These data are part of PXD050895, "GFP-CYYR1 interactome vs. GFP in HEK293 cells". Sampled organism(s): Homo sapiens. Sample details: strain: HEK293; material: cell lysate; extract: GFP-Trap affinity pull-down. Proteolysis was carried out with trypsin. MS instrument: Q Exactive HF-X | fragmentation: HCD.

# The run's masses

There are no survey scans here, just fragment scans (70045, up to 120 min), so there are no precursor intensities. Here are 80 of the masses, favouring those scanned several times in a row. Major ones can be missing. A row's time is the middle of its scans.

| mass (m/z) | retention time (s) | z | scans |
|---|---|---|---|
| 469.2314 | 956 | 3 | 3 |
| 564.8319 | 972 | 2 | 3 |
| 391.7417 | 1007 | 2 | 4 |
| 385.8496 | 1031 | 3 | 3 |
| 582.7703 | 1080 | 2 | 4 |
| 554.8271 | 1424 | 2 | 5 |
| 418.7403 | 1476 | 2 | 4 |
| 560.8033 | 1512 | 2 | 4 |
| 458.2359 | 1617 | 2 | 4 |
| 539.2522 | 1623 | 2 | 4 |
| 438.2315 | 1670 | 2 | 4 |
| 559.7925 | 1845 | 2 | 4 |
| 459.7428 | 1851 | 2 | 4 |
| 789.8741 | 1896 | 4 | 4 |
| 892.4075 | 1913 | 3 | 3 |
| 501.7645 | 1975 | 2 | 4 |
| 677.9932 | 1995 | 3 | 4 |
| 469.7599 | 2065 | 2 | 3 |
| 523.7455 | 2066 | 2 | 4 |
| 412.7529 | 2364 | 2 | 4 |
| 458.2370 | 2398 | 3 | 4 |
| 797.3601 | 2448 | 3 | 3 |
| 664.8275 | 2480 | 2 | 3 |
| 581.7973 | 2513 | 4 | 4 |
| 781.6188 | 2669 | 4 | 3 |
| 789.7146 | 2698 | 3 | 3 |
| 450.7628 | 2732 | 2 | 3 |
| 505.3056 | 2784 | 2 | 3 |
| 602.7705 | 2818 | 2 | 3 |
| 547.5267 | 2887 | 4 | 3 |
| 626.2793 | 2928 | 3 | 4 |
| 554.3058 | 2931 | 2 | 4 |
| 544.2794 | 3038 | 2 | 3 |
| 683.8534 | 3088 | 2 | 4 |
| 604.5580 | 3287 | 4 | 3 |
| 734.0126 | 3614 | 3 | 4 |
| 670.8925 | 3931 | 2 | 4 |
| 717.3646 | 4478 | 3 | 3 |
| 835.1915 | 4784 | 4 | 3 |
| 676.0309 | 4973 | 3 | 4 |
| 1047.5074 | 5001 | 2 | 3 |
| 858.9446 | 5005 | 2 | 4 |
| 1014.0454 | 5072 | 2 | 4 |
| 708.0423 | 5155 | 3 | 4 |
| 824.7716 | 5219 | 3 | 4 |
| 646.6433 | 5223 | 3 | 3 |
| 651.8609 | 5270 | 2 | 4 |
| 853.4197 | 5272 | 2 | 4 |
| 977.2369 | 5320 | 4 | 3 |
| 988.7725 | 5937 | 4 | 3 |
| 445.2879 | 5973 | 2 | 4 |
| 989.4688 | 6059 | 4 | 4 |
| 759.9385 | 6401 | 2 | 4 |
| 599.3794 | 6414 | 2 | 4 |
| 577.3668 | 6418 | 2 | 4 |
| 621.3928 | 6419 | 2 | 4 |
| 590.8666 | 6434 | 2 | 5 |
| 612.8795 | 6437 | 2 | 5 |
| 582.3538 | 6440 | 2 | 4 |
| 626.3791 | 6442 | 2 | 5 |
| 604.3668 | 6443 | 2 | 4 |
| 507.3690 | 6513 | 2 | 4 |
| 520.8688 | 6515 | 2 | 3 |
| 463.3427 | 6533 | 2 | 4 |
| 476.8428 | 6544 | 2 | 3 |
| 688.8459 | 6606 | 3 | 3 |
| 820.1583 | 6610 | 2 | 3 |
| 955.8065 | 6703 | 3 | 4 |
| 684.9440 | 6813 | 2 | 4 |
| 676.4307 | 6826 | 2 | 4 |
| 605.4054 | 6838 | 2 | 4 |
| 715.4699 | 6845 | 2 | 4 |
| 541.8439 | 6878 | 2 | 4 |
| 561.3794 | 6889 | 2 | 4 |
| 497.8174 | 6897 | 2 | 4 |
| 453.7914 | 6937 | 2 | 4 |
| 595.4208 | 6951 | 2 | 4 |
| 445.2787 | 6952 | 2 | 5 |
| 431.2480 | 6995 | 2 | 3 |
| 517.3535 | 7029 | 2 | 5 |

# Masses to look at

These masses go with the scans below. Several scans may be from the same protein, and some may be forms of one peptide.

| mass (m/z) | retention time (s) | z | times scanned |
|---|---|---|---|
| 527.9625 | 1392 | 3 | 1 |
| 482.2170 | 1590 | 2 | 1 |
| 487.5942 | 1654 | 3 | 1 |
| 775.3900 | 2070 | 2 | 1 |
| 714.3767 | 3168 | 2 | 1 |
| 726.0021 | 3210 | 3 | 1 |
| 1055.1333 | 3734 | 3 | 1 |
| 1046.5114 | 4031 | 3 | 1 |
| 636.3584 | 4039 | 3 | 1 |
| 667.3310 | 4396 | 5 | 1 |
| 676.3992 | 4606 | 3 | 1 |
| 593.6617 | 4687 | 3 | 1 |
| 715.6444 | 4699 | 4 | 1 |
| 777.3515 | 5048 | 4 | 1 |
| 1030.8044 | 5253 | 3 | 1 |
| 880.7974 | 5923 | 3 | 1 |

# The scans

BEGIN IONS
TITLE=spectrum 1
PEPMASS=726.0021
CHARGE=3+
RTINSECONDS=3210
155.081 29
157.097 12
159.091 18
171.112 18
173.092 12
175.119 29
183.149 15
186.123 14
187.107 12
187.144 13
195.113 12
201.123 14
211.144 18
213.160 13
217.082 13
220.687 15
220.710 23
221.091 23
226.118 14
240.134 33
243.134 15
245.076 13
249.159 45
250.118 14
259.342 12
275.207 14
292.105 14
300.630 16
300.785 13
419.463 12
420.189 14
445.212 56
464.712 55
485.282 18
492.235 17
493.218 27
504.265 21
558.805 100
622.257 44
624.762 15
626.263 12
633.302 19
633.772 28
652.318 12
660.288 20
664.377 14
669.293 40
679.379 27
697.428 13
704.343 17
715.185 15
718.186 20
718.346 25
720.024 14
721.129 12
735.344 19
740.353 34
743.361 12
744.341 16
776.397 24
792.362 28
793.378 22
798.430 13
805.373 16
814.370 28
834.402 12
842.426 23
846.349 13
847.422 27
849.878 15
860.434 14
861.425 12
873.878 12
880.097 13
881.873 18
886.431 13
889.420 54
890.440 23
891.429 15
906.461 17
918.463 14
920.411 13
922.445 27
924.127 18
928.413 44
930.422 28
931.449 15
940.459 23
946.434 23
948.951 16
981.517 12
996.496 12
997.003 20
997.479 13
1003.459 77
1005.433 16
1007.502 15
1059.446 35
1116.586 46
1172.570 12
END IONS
Peptide matches:
1. TAIHTAAM[Oxidation]DMLGGPGIESQCR picked at isotope +1 (prob. 0.98)
Protein: Hydroxysteroid dehydrogenase-like protein 2 (HSDL2, Q6YN16)
What each peak is: b2-18 = 155.081 | b2 = 173.092 | y1 = 175.119 | y8^2+ = 445.212 | b9^2+ = 464.712 | y4 = 493.218 | y5 = 622.257 | y6 = 735.344 | y7 = 792.362 | y8 = 889.420 | b9 = 928.413 | y9 = 946.434 | y10 = 1003.459 | b10 = 1059.446

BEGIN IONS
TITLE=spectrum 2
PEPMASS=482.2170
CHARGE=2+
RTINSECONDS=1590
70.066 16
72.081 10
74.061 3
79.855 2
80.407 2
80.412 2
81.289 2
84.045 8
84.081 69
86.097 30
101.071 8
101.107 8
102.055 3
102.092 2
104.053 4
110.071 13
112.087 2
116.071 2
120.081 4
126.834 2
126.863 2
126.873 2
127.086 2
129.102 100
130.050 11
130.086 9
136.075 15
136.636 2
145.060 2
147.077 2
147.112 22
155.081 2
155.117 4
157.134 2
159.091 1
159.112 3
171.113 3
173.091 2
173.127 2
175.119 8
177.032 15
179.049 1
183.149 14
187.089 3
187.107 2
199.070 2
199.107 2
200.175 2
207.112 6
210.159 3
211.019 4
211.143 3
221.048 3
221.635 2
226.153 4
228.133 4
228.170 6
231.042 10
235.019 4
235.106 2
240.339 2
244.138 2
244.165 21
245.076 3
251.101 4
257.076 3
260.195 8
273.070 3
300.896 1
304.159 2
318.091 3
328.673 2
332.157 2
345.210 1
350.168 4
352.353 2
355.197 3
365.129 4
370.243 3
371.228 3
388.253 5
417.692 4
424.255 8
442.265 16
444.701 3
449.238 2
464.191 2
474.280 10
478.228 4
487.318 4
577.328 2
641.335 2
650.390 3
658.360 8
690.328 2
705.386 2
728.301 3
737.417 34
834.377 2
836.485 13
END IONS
Peptide matches:
1. EDSDEQIK (prob. 0.90)
Protein: Uveal autoantigen with coiled-coil domains and ankyrin repeats (UACA, Q9BZF9)
What each peak is: imm(E-18) = 84.045 | imm(K-17) = 84.081 | imm(L/I) = 86.097 | imm(Q) = 101.071 | imm(K) = 101.107 | a1 = 102.055 | y1-18 = 129.102 | y1-17 = 130.086 | y1 = 147.112 | b2 = 245.076 | y2 = 260.195 | y3-18 = 370.243 | y3-17 = 371.228 | y3 = 388.253 | y7^2+ = 417.692 | y7 = 834.377
Probably co-isolated: KVSYVQLK [z=2] - b2 = 228.170 | y4 = 487.318 | b5 = 577.328 | b6 = 705.386 | y6 = 737.417 | y7 = 836.485

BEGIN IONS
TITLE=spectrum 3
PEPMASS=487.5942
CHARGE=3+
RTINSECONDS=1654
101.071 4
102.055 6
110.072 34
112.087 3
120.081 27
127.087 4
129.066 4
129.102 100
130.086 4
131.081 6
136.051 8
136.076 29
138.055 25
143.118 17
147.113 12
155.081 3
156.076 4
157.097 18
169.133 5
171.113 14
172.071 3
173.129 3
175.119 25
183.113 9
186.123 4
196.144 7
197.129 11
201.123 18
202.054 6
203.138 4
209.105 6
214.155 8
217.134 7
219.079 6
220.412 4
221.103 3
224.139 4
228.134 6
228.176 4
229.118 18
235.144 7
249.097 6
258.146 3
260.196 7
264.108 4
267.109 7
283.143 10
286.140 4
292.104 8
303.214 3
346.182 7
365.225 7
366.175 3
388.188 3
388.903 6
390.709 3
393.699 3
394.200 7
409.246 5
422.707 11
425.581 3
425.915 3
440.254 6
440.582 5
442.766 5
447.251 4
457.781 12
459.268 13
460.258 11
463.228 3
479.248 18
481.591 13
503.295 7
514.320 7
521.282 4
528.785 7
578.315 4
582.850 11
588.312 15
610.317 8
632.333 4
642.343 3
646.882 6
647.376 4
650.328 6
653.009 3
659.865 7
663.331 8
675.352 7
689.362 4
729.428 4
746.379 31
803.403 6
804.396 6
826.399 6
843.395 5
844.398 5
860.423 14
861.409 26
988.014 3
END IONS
Peptide matches:
1. QLYVLGHEAM[Oxidation]KR (prob. 0.99)
Protein: Ubiquitin-like modifier-activating enzyme 1 (UBA1, P22314)
What each peak is: a1 = 101.071 | imm(E) = 102.055 | imm(H) = 110.072 | imm(R-17) = 112.087 | imm(Y) = 136.076 | y1 = 175.119 | a2 = 214.155 | b2-18 = 224.139 | y2 = 303.214 | b3-17 = 388.188 | y7-64^2+ = 390.709 | y6^2+ = 394.200 | y7^2+ = 422.707 | y8-64^2+ = 447.251 | y8^2+ = 479.248 | precursor-18^3+ = 481.591 | y4 = 521.282 | y9^2+ = 528.785 | y10-64^2+ = 578.315 | y10^2+ = 610.317 | y5 = 650.328 | y7-18 = 826.399 | y7 = 844.398
Probably co-isolated: LDGTEINGR [z=2] - b2 = 229.118 | b3 = 286.140 | y3 = 346.182 | y4 = 459.268 | y5 = 588.312 | y7 = 746.379 | y8 = 861.409

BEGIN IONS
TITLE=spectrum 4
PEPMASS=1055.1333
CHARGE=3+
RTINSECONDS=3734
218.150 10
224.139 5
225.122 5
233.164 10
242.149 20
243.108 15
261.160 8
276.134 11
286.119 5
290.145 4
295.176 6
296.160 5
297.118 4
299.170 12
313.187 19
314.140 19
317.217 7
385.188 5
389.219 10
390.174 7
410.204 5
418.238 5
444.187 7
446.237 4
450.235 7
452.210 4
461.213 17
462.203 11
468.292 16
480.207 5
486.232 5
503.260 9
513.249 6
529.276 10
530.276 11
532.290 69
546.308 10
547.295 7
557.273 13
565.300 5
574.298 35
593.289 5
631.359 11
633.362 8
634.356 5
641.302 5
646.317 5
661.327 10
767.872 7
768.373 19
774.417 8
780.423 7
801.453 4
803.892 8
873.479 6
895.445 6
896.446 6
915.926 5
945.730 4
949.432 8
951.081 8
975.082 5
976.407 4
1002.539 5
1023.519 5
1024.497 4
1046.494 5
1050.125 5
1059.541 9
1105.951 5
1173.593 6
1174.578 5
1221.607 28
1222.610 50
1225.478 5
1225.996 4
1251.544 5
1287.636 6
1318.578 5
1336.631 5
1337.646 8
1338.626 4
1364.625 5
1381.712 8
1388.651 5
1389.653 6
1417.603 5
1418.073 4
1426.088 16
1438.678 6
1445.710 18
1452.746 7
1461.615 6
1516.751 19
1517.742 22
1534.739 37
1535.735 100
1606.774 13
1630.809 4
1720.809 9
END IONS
Peptide matches:
1. QLAPGMVQQM[Oxidation]QSVCSDCNGE[Dehydrated]GEVINEKDR (prob. 0.10)
2. QLAPGMVQQM[Oxidation]QSVCS[Dehydrated]DCNGEGEVINEKDR (prob. 0.10)
3. QLAPGMVQQM[Oxidation]QS[Dehydrated]VCSDCNGEGEVINEKDR (prob. 0.10)
4. QLAPGMVQQM[Oxidation]QSVCSD[Dehydrated]CNGEGEVINEKDR (prob. 0.10)
Same sequence; the site is what is uncertain.
Protein: DnaJ homolog subfamily A member 2 (DNAJA2, O60884), if the peptide is right
What each peak is for the first candidate: b2-18 = 224.139 | b2-17 = 225.122 | b2 = 242.149 | y2 = 290.145 | b3-18 = 295.176 | b3-17 = 296.160 | b3 = 313.187 | y3 = 418.238 | b5-17 = 450.235 | y4-18 = 529.276 | y9^2+ = 530.276 | y5 = 661.327 | y6 = 774.417 | y7 = 873.479 | y8 = 1002.539 | y9 = 1059.541 | y20^2+ = 1105.951 | y26-17^2+ = 1417.603 | y26^2+ = 1426.088 | y27^2+ = 1461.615

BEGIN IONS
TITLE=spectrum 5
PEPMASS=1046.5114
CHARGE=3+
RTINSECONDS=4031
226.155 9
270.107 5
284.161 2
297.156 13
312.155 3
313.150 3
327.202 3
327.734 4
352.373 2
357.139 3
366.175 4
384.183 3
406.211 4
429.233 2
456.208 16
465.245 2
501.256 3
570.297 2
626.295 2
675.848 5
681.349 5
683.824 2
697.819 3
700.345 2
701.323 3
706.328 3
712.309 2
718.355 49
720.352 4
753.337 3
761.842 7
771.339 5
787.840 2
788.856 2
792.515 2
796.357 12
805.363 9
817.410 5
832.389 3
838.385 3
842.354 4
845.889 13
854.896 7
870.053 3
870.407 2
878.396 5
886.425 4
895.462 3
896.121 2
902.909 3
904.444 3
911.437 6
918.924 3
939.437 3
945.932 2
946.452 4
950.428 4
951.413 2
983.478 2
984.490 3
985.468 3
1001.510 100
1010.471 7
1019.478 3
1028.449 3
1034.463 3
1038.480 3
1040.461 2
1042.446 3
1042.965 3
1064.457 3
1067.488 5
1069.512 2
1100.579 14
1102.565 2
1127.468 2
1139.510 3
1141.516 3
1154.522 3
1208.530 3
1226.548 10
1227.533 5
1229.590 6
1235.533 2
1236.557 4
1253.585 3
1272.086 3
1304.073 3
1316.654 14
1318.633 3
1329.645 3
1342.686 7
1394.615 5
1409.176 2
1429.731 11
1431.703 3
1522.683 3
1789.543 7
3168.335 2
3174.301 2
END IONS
Peptide matches:
1. VSGPDPKPGSNCSPAQSVLSEVPSVPTNGMAK (prob. 0.90)
Protein: Ubiquitin-like modifier-activating enzyme 1 (UBA1, P22314)
What each peak is: int PK = 226.155 | int GPD = 270.107 | int VPS = 284.161 | int PAQ = 297.156 | int PTN = 313.150 | int SGPD = 357.139 | y4 = 406.211 | int VLSE = 429.233 | b5 = 456.208 | y10^2+ = 501.256 | b7 = 681.349 | b15^2+ = 697.819 | y7-18 = 700.345 | y7-17 = 701.323 | y7 = 718.355 | b16-17^2+ = 753.337 | b16^2+ = 761.842 | b17-18^2+ = 796.357 | b17^2+ = 805.363 | y8 = 817.410 | b18-18^2+ = 845.889 | b18^2+ = 854.896 | y9 = 904.444 | b19^2+ = 911.437 | b20-17^2+ = 946.452 | y10-17 = 984.490 | y10 = 1001.510 | b21-18^2+ = 1010.471 | b21^2+ = 1019.478 | y11 = 1100.579 | b12 = 1139.510 | b13-18 = 1208.530 | b13 = 1226.548 | y13 = 1316.654 | b15 = 1394.615 | y14 = 1429.731 | b16 = 1522.683

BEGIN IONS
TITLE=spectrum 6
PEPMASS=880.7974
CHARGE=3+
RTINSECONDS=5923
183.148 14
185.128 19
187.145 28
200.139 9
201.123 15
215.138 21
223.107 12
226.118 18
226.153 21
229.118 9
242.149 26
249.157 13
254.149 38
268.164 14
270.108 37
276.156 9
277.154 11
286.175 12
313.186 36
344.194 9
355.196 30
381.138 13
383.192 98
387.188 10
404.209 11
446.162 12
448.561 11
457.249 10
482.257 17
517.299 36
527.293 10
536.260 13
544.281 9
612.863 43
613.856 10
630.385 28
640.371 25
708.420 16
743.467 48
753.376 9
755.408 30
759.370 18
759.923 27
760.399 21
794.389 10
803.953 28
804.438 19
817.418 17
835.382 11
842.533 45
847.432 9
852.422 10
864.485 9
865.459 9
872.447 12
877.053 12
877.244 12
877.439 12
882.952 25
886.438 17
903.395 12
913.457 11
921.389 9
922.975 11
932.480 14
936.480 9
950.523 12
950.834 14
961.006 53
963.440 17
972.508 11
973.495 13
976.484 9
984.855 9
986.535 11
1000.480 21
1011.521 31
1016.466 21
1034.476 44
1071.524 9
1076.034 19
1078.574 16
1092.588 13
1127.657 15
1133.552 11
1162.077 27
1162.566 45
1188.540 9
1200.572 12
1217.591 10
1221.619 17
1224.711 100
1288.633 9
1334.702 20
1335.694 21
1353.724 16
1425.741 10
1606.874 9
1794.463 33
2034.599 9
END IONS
Peptide matches:
1. ITFTGEADQAPGVEPGDIVLLLQEK (prob. 0.99)
Protein: DnaJ homolog subfamily A member 2 (DNAJA2, O60884)
What each peak is: a2 = 187.145 | b2 = 215.138 | int APG = 226.118 | int PGV = 254.149 | int PGD = 270.108 | y2 = 276.156 | b3-18 = 344.194 | int PGVE = 383.192 | y3-17 = 387.188 | y3 = 404.209 | int PGDIV = 482.257 | y4 = 517.299 | y11^2+ = 612.863 | y5 = 630.385 | y6 = 743.467 | y22^3+ = 760.399 | y15^2+ = 803.953 | b8 = 835.382 | y7 = 842.533 | y18^2+ = 961.006 | b9 = 963.440 | b10-18 = 1016.466 | b10 = 1034.476 | y10 = 1127.657 | b12 = 1188.540 | y11 = 1224.711 | y15 = 1606.874

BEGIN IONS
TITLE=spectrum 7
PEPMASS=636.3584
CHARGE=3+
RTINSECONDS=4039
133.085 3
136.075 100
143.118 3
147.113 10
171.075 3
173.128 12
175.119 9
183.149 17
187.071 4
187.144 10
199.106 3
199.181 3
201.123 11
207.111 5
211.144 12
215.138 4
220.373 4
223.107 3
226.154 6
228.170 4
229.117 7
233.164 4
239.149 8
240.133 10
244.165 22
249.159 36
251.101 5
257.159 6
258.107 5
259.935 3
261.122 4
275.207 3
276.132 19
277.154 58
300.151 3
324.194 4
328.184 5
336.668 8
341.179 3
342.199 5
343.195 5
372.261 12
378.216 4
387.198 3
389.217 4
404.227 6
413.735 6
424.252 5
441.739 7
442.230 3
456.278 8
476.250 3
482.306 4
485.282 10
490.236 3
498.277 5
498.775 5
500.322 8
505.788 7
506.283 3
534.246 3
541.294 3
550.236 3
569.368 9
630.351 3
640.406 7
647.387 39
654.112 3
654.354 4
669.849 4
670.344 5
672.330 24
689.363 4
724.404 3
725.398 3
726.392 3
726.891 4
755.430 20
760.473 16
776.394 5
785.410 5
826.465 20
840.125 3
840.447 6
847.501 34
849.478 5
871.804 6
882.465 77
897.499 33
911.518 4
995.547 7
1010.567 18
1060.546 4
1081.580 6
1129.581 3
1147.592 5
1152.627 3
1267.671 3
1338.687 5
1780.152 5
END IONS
Peptide matches:
1. KVDIIADAAYSIFQKPK (prob. 0.99)
Protein: Hydroxysteroid dehydrogenase-like protein 2 (HSDL2, Q6YN16)
What each peak is: imm(Y) = 136.075 | y1 = 147.113 | int SI-28 = 173.128 | int AD = 187.071 | int SI = 201.123 | b2-17 = 211.144 | int YS-28 = 223.107 | y2-18 = 226.154 | b2 = 228.170 | int DI = 229.117 | y2 = 244.165 | int YS = 251.101 | int QK = 257.159 | int ADA = 258.107 | int FQ = 276.132 | int IAD = 300.151 | y5^2+ = 324.194 | int VDI = 328.184 | int DII = 342.199 | b3 = 343.195 | y3 = 372.261 | b7^2+ = 378.216 | int IFQ = 389.217 | int FQK = 404.227 | b8^2+ = 413.735 | y7^2+ = 424.252 | b4 = 456.278 | int SIFQ = 476.250 | y4-18 = 482.306 | y4 = 500.322 | y8^2+ = 505.788 | b5 = 569.368 | precursor-18^3+ = 630.351 | b6 = 640.406 | y5 = 647.387 | y12^2+ = 669.849 | y12^2+ iso1 = 670.344 | y13^2+ = 726.392 | y13^2+ iso1 = 726.891 | b7 = 755.430 | y6 = 760.473 | b8 = 826.465 | y15^2+ = 840.447 | y7 = 847.501 | b9 = 897.499 | y8 = 1010.567 | b10 = 1060.546 | b11-18 = 1129.581 | b11 = 1147.592 | y10 = 1152.627 | y11 = 1267.671 | y12 = 1338.687
Probably co-isolated: IYIPLPEEAAR [z=2] - y1 = 175.119 | b2 = 277.154 | y6 = 672.330 | y7 = 785.410 | y8 = 882.465 | y9 = 995.547

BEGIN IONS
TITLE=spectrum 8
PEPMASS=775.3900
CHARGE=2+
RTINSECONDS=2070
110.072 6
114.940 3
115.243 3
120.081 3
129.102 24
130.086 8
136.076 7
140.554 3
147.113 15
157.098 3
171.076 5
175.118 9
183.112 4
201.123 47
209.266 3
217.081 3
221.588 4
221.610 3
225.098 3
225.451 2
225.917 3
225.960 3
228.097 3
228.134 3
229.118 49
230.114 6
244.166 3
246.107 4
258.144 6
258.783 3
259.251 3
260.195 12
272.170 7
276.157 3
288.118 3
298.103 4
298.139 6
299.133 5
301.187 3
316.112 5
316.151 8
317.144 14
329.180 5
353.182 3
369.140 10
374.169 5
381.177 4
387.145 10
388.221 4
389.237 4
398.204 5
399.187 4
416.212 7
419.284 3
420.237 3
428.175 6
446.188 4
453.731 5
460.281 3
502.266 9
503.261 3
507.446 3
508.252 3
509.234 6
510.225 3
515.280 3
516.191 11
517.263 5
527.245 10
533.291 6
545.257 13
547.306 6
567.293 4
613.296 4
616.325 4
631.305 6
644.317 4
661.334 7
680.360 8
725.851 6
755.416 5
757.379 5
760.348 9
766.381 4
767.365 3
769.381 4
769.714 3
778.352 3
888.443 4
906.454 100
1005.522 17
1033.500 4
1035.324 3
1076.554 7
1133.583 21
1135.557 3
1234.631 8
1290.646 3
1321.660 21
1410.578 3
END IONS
Peptide matches:
1. VESTGAVPEFKEEK (prob. 0.99)
Protein: Hydroxysteroid dehydrogenase-like protein 2 (HSDL2, Q6YN16)
What each peak is: imm(F) = 120.081 | y1-18 = 129.102 | y1-17 = 130.086 | y1 = 147.113 | a2 = 201.123 | int ES = 217.081 | int STG-18 = 228.097 | int GAV = 228.134 | b2 = 229.118 | int TGA = 230.114 | int STG = 246.107 | y2-18 = 258.144 | y2 = 276.157 | b3-18 = 298.139 | b3 = 316.151 | int STGA = 317.144 | int TGAV = 329.180 | int PEF = 374.169 | b4-18 = 399.187 | y7^2+ = 453.731 | int PEFK = 502.266 | y8^2+ = 503.261 | y4-18 = 515.280 | a6 = 517.263 | b6-18 = 527.245 | y4 = 533.291 | b6 = 545.257 | y10^2+ = 567.293 | a7 = 616.325 | int PEFKE = 631.305 | b7 = 644.317 | y12^2+ = 661.334 | y5 = 680.360 | y13^2+ = 725.851 | int PEFKEE = 760.348 | precursor-18^2+ = 766.381 | y7-18 = 888.443 | y7 = 906.454 | y8 = 1005.522 | y9 = 1076.554 | y10 = 1133.583 | y11 = 1234.631 | y12 = 1321.660

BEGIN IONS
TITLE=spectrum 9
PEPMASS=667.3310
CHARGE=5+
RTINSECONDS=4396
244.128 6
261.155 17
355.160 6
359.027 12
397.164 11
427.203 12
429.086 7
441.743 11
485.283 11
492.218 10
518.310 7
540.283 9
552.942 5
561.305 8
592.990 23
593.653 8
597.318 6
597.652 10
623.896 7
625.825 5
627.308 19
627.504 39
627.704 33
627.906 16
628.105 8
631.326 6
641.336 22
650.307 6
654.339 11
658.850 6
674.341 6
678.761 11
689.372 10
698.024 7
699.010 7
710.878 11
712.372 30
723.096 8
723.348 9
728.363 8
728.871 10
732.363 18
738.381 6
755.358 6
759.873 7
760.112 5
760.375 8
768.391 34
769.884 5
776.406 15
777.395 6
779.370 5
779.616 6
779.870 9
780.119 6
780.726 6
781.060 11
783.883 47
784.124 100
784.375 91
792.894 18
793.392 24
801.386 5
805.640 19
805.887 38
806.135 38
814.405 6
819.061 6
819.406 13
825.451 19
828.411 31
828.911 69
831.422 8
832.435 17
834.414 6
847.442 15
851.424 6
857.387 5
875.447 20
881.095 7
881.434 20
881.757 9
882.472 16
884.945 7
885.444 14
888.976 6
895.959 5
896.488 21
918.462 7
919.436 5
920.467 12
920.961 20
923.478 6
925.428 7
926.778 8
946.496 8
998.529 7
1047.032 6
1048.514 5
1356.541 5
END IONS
Peptide matches:
1. ISPEQHWDFTAEDLKDLGEIGRGAYGSVNK (prob. 0.99)
Protein: Dual specificity mitogen-activated protein kinase kinase 4 (MAP2K4, P45985)
What each peak is: y2-17 = 244.128 | y2 = 261.155 | y11^2+ = 561.305 | y17^3+ = 592.990 | y12^2+ = 625.825 | y28^5+ = 627.308 | y28^5+ iso1 = 627.504 | y28^5+ iso2 = 627.704 | y28^5+ iso3 = 627.906 | y18^3+ = 631.326 | y6-17 = 650.307 | y13^2+ = 654.339 | y19^3+ = 674.341 | y20^3+ = 698.024 | y14^2+ = 710.878 | y7 = 738.381 | y15-17^2+ = 759.873 | y15-17^2+ iso1 = 760.375 | y15^2+ = 768.391 | y8-18 = 777.395 | y22^3+ = 780.726 | y22^3+ iso1 = 781.060 | y23^3+ = 819.061 | y16^2+ = 832.435 | y24^3+ = 881.095 | y24^3+ iso1 = 881.434 | y17^2+ = 888.976 | y25^3+ = 926.778 | y18^2+ = 946.496

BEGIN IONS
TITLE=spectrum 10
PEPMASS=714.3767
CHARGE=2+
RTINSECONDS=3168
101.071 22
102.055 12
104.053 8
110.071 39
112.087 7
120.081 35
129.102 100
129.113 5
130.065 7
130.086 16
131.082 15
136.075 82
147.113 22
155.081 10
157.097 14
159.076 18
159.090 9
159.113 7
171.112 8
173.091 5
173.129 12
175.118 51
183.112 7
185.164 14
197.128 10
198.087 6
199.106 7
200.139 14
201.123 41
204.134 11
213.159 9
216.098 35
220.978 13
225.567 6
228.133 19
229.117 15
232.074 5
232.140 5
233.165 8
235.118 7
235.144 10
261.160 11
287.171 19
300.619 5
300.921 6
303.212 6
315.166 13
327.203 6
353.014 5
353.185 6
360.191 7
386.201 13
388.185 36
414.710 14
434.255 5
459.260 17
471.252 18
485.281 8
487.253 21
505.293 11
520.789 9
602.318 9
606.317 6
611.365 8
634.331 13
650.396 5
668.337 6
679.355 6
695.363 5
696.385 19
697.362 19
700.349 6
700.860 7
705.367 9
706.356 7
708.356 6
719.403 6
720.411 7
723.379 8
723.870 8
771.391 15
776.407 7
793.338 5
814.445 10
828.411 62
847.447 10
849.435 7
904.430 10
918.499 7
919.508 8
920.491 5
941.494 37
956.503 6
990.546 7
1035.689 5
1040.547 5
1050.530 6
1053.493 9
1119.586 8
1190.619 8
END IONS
Peptide matches:
1. [Gln->pyro-Glu]-QLYVLGHEAMKR (prob. 0.99)
Protein: Ubiquitin-like modifier-activating enzyme 1 (UBA1, P22314)
What each peak is: imm(Q) = 101.071 | imm(E) = 102.055 | imm(M) = 104.053 | imm(H) = 110.071 | imm(R-17) = 112.087 | imm(R) = 129.113 | imm(Y) = 136.075 | y1 = 175.118 | a2 = 197.128 | y2 = 303.212 | a3 = 360.191 | y6^2+ = 386.201 | b3 = 388.185 | y7^2+ = 414.710 | y3 = 434.255 | a4 = 459.260 | y8^2+ = 471.252 | b4 = 487.253 | y4 = 505.293 | y9^2+ = 520.789 | y10^2+ = 602.318 | y5 = 634.331 | precursor-18^2+ = 705.367 | y6 = 771.391 | b7-18 = 776.407 | y7 = 828.411 | y8 = 941.494

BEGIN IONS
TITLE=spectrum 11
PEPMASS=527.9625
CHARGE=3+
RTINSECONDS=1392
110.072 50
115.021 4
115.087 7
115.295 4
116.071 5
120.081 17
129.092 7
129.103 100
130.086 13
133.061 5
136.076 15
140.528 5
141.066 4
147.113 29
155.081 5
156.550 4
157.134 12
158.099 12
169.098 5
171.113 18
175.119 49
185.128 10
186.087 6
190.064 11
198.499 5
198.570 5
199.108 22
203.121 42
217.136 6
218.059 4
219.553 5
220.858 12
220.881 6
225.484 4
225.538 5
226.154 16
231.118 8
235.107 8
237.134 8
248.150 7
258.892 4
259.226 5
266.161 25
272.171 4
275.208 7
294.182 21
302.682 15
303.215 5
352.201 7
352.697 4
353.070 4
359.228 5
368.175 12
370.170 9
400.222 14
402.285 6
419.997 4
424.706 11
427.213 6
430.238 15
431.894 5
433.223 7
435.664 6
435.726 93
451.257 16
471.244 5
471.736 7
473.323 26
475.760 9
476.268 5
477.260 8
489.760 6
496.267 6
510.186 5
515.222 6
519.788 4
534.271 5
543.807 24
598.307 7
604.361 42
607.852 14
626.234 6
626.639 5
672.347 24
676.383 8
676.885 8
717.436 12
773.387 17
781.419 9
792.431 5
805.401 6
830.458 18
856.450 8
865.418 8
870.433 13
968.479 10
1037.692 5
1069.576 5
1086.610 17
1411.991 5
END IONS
Peptide matches:
1. MVHKPSGQIMAVKR (prob. 0.99)
Protein: Dual specificity mitogen-activated protein kinase kinase 4 (MAP2K4, P45985)
What each peak is: imm(H) = 110.072 | y1 = 175.119 | a2 = 203.121 | b2 = 231.118 | y5^2+ = 302.682 | y2 = 303.215 | y6^2+ = 359.228 | b3 = 368.175 | int PSGQ = 370.170 | y3 = 402.285 | b8-17^2+ = 424.706 | b8^2+ = 433.223 | y12^3+ = 451.257 | y4 = 473.323 | b9^2+ = 489.760 | b4 = 496.267 | y10^2+ = 543.807 | y5 = 604.361 | y11^2+ = 607.852 | y12^2+ = 676.383 | y12^2+ iso1 = 676.885 | y6 = 717.436 | b8 = 865.418 | y10-17 = 1069.576 | y10 = 1086.610

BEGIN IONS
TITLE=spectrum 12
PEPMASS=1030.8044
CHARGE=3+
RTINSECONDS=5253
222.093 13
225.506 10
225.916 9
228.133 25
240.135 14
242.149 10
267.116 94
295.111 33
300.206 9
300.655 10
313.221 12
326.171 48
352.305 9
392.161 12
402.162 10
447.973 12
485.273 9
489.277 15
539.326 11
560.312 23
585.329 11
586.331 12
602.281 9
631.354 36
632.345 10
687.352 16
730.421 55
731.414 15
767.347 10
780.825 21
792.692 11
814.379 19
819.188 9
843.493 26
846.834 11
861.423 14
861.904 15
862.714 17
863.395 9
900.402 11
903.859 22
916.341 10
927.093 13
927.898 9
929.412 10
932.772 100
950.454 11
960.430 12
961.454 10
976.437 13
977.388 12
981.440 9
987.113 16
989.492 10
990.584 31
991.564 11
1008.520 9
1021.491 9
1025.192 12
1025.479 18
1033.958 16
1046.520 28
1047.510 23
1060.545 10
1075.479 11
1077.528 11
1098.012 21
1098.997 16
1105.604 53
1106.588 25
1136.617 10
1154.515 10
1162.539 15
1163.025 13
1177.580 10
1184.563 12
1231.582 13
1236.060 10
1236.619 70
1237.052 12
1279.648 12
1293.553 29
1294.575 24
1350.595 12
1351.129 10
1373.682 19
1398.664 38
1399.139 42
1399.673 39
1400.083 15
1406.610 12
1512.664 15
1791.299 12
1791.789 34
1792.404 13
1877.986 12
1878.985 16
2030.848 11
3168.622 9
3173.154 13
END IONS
Peptide matches:
1. MYPIDFEKDDDSNFHMDFIVAASNLR (prob. 0.99)
Protein: Ubiquitin-like modifier-activating enzyme 1 (UBA1, P22314)
What each peak is: int VAA = 242.149 | a2 = 267.116 | b2 = 295.111 | int PID = 326.171 | b3 = 392.161 | y4 = 489.277 | y5 = 560.312 | int PIDFE = 602.281 | y6 = 631.354 | y12^2+ = 687.352 | y7 = 730.421 | b6 = 767.347 | y8 = 843.493 | y15^2+ = 861.423 | b15^2+ = 927.898 | y24^3+ = 932.772 | y17^2+ = 976.437 | y9 = 990.584 | y18^2+ = 1033.958 | y19^2+ = 1098.012 | y10 = 1105.604 | y20^2+ = 1162.539 | y21^2+ = 1236.060 | y11 = 1236.619 | y12 = 1373.682 | y24^2+ = 1398.664

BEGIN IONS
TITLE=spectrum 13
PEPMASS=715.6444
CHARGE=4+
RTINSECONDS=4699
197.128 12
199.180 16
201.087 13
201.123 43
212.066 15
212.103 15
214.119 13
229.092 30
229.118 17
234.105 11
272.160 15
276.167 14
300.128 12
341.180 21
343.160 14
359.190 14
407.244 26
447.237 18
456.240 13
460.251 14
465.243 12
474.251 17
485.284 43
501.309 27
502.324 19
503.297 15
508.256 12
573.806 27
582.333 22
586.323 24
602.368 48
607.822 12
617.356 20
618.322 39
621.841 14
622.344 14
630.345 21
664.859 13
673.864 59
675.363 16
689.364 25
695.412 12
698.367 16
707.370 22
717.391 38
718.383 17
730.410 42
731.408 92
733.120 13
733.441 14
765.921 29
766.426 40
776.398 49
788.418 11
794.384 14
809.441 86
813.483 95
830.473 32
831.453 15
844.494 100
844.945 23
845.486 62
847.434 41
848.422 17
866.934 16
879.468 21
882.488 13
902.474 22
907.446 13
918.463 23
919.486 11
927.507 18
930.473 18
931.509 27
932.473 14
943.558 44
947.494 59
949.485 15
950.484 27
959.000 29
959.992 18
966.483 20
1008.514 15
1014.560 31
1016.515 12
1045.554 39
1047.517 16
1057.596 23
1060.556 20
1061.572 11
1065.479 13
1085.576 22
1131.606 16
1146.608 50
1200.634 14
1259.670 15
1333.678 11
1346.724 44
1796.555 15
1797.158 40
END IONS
Peptide matches:
1. KFGGIDILVNNASAISLTNTLDTPTKR (prob. 0.99)
Protein: Hydroxysteroid dehydrogenase-like protein 2 (HSDL2, Q6YN16)
What each peak is: int IS = 201.123 | int VN = 214.119 | int NN = 229.092 | int ID = 229.118 | int SAI = 272.160 | b2 = 276.167 | int NNA = 300.128 | int GGID = 343.160 | int SAIS = 359.190 | b5-18 = 485.284 | y4 = 501.309 | b5 = 503.297 | y10^2+ = 573.806 | b11^2+ = 586.323 | y5 = 602.368 | b6 = 618.322 | b12^2+ = 621.841 | b12^2+ iso1 = 622.344 | y11^2+ = 630.345 | y12-18^2+ = 664.859 | y12^2+ = 673.864 | y6 = 717.391 | y13^2+ = 730.410 | b7 = 731.408 | y14^2+ = 765.921 | y14^2+ iso1 = 766.426 | y15^2+ = 809.441 | y7 = 830.473 | b8 = 844.494 | y8 = 931.509 | b9 = 943.558 | y18-17^2+ = 950.484 | y18^2+ = 959.000 | y9 = 1045.554 | b10 = 1057.596 | y10 = 1146.608 | y12 = 1346.724

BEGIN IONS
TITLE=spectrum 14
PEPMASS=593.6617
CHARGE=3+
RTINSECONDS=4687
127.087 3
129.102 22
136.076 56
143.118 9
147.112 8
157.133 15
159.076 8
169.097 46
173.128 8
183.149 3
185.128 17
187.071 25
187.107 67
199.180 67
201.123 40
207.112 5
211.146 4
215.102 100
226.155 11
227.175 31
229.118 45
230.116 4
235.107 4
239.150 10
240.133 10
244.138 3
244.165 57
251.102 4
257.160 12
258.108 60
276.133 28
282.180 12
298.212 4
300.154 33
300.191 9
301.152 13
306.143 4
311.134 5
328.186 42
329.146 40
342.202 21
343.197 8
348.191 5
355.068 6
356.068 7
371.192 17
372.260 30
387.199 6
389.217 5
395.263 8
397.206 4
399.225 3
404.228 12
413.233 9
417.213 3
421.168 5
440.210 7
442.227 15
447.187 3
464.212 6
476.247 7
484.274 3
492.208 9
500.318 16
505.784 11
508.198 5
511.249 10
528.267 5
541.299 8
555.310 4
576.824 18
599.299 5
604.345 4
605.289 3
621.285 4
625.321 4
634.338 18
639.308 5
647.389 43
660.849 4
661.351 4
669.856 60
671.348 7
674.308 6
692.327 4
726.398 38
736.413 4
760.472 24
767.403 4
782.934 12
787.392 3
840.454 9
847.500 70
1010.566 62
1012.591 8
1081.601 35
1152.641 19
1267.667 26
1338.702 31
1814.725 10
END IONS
Compared with scan 7, the neutral mass is about 128.09 Da lighter. Recurring here: scan 7's y8, y8^2+, y10, y11, y12, y12^2+, y13^2+ and y15^2+. Moved by the same mass: that scan's b3 to 215.102 (b2 here), b4 to 328.186 (b3 here).
Peptide matches:
1. VDIIADAAYSIFQKPK (prob. 0.99)
Protein: Hydroxysteroid dehydrogenase-like protein 2 (HSDL2, Q6YN16)
What each peak is: y1-18 = 129.102 | imm(Y) = 136.076 | y1 = 147.112 | int IA-28 = 157.133 | int AD-28 = 159.076 | int SI-28 = 173.128 | int IA = 185.128 | int AD = 187.071 | a2 = 187.107 | int II-28 = 199.180 | int SI = 201.123 | int AY-28 = 207.112 | b2 = 215.102 | y2-18 = 226.155 | int II = 227.175 | int DI = 229.118 | int AY = 235.107 | y2 = 244.165 | int YS = 251.102 | int QK = 257.160 | int ADA = 258.108 | int FQ = 276.133 | int IIA = 298.212 | int IAD = 300.154 | a3 = 300.191 | int AAY = 306.143 | b3 = 328.186 | int ADAA = 329.146 | int DII = 342.202 | int SIF = 348.191 | int IADA = 371.192 | y3 = 372.260 | int IFQ = 389.217 | int FQK = 404.228 | int DAAY = 421.168 | int SIFQ = 476.247 | y4 = 500.318 | y8^2+ = 505.784 | y9^2+ = 541.299 | y10^2+ = 576.824 | y11^2+ = 634.338 | y5 = 647.389 | y12-18^2+ = 660.849 | y12-18^2+ iso1 = 661.351 | y12^2+ = 669.856 | y13^2+ = 726.398 | y6 = 760.472 | y14^2+ = 782.934 | y15^2+ = 840.454 | y7 = 847.500 | y8 = 1010.566 | y9 = 1081.601 | y10 = 1152.641 | y11 = 1267.667 | y12 = 1338.702

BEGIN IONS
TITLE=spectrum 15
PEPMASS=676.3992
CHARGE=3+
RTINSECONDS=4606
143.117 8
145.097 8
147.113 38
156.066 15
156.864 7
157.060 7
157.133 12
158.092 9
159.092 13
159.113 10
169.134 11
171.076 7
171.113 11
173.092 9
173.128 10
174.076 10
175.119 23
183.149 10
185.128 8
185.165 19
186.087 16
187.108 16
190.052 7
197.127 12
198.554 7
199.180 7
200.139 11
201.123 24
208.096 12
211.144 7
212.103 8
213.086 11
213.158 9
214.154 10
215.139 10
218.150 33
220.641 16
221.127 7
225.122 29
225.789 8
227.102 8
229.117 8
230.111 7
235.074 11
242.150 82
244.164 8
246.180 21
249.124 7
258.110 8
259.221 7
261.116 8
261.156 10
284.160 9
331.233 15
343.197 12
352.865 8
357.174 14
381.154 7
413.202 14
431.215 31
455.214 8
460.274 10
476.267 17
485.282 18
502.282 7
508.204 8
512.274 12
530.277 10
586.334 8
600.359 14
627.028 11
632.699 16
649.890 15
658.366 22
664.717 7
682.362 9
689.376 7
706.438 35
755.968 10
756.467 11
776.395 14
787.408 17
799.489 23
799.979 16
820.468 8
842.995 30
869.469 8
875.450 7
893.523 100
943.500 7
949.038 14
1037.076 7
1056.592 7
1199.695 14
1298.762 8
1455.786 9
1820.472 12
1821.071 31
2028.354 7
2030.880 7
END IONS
Peptide matches:
1. LQTSSVLVSGLRGLGVEIAK (prob. 0.99)
Protein: Ubiquitin-like modifier-activating enzyme 1 (UBA1, P22314)
What each peak is: y1 = 147.113 | y2-18 = 200.139 | y2-17 = 201.123 | a2 = 214.154 | y2 = 218.150 | b2-17 = 225.122 | b2 = 242.150 | y3 = 331.233 | b3 = 343.197 | b4-17 = 413.202 | y4 = 460.274 | y12^2+ = 600.359 | y13^2+ = 649.890 | y14^2+ = 706.438 | y15^2+ = 755.968 | y15^2+ iso1 = 756.467 | y16^2+ = 799.489 | y17^2+ = 842.995 | y18^2+ = 893.523 | y19-17^2+ = 949.038 | y12 = 1199.695 | b13 = 1298.762

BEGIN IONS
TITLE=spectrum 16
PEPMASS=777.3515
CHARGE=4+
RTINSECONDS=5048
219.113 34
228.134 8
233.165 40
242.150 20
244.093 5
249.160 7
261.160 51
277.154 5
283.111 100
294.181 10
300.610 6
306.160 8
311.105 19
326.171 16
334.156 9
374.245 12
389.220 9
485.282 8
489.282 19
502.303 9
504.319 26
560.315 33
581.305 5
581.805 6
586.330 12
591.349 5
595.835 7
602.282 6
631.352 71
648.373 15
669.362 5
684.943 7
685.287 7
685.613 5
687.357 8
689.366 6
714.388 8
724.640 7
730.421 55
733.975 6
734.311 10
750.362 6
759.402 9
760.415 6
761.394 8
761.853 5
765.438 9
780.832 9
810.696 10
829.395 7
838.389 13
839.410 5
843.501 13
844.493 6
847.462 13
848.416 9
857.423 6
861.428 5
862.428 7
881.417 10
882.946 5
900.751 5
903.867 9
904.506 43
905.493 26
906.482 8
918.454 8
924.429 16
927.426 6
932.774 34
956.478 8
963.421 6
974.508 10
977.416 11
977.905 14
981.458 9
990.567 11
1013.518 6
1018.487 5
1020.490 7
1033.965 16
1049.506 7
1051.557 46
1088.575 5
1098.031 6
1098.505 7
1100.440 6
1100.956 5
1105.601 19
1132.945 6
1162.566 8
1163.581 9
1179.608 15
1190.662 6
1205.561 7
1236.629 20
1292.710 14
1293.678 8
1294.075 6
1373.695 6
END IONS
Against scan 12, the neutral mass is about 15.99 Da heavier. Shared peaks include scan 12's y10, y11, y12, y12^2+, y15^2+, y18^2+, y19^2+ and y24^3+. Moved by the same mass: that scan's b2 to 311.105.
Peptide matches:
1. M[Oxidation]YPIDFEKDDDSNFHMDFIVAASNLR (prob. 0.99)
Protein: Ubiquitin-like modifier-activating enzyme 1 (UBA1, P22314)
What each peak is: int VAA = 242.150 | a2 = 283.111 | b2 = 311.105 | int PID = 326.171 | y4 = 489.282 | y5 = 560.315 | int PIDFE = 602.282 | y6 = 631.352 | y12^2+ = 687.357 | y7 = 730.421 | y8 = 843.501 | y15^2+ = 861.428 | y24^3+ = 932.774 | y9 = 990.567 | y18^2+ = 1033.965 | y10-17 = 1088.575 | y19^2+ = 1098.031 | y10 = 1105.601 | y11 = 1236.629 | y12 = 1373.695

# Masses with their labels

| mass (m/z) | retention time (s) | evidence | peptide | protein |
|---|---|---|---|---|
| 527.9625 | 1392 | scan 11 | MVHKPSGQIMAVKR | MAP2K4 |
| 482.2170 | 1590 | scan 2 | EDSDEQIK | UACA |
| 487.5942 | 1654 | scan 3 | QLYVLGHEAM[Oxidation]KR | UBA1 |
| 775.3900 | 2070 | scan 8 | VESTGAVPEFKEEK | HSDL2 |
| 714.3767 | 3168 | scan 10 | [Gln->pyro-Glu]-QLYVLGHEAMKR | UBA1 |
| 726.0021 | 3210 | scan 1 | TAIHTAAM[Oxidation]DMLGGPGIESQCR picked at isotope +1 | HSDL2 |
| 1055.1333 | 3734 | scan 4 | QLAPGMVQQM[Oxidation]QSVCSDCNGE[Dehydrated]GEVINEKDR (only a guess) | DNAJA2, if the peptide is right |
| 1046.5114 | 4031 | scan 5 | VSGPDPKPGSNCSPAQSVLSEVPSVPTNGMAK | UBA1 |
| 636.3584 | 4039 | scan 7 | KVDIIADAAYSIFQKPK | HSDL2 |
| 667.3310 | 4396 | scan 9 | ISPEQHWDFTAEDLKDLGEIGRGAYGSVNK | MAP2K4 |
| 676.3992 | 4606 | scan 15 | LQTSSVLVSGLRGLGVEIAK | UBA1 |
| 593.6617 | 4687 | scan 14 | VDIIADAAYSIFQKPK | HSDL2 |
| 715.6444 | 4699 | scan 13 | KFGGIDILVNNASAISLTNTLDTPTKR | HSDL2 |
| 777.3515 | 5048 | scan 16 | M[Oxidation]YPIDFEKDDDSNFHMDFIVAASNLR | UBA1 |
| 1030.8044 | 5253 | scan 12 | MYPIDFEKDDDSNFHMDFIVAASNLR | UBA1 |
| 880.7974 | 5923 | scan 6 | ITFTGEADQAPGVEPGDIVLLLQEK | DNAJA2 |

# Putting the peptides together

- Scans 1, 7, 8, 13 and 14: 5 peptides of Hydroxysteroid dehydrogenase-like protein 2 (HSDL2, Q6YN16). These scans cover residues 91-117, 199-236 and 285-298 of its 418 residues.
- Scans 3, 5, 10, 12, 15 and 16: 4 peptides of Ubiquitin-like modifier-activating enzyme 1 (UBA1, P22314). These scans cover residues 12-43, 58-89 and 844-869 of its 1058 residues.
- Scans 9 and 11: 2 peptides of Dual specificity mitogen-activated protein kinase kinase 4 (MAP2K4, P45985). These scans cover residues 89-132 of its 399 residues.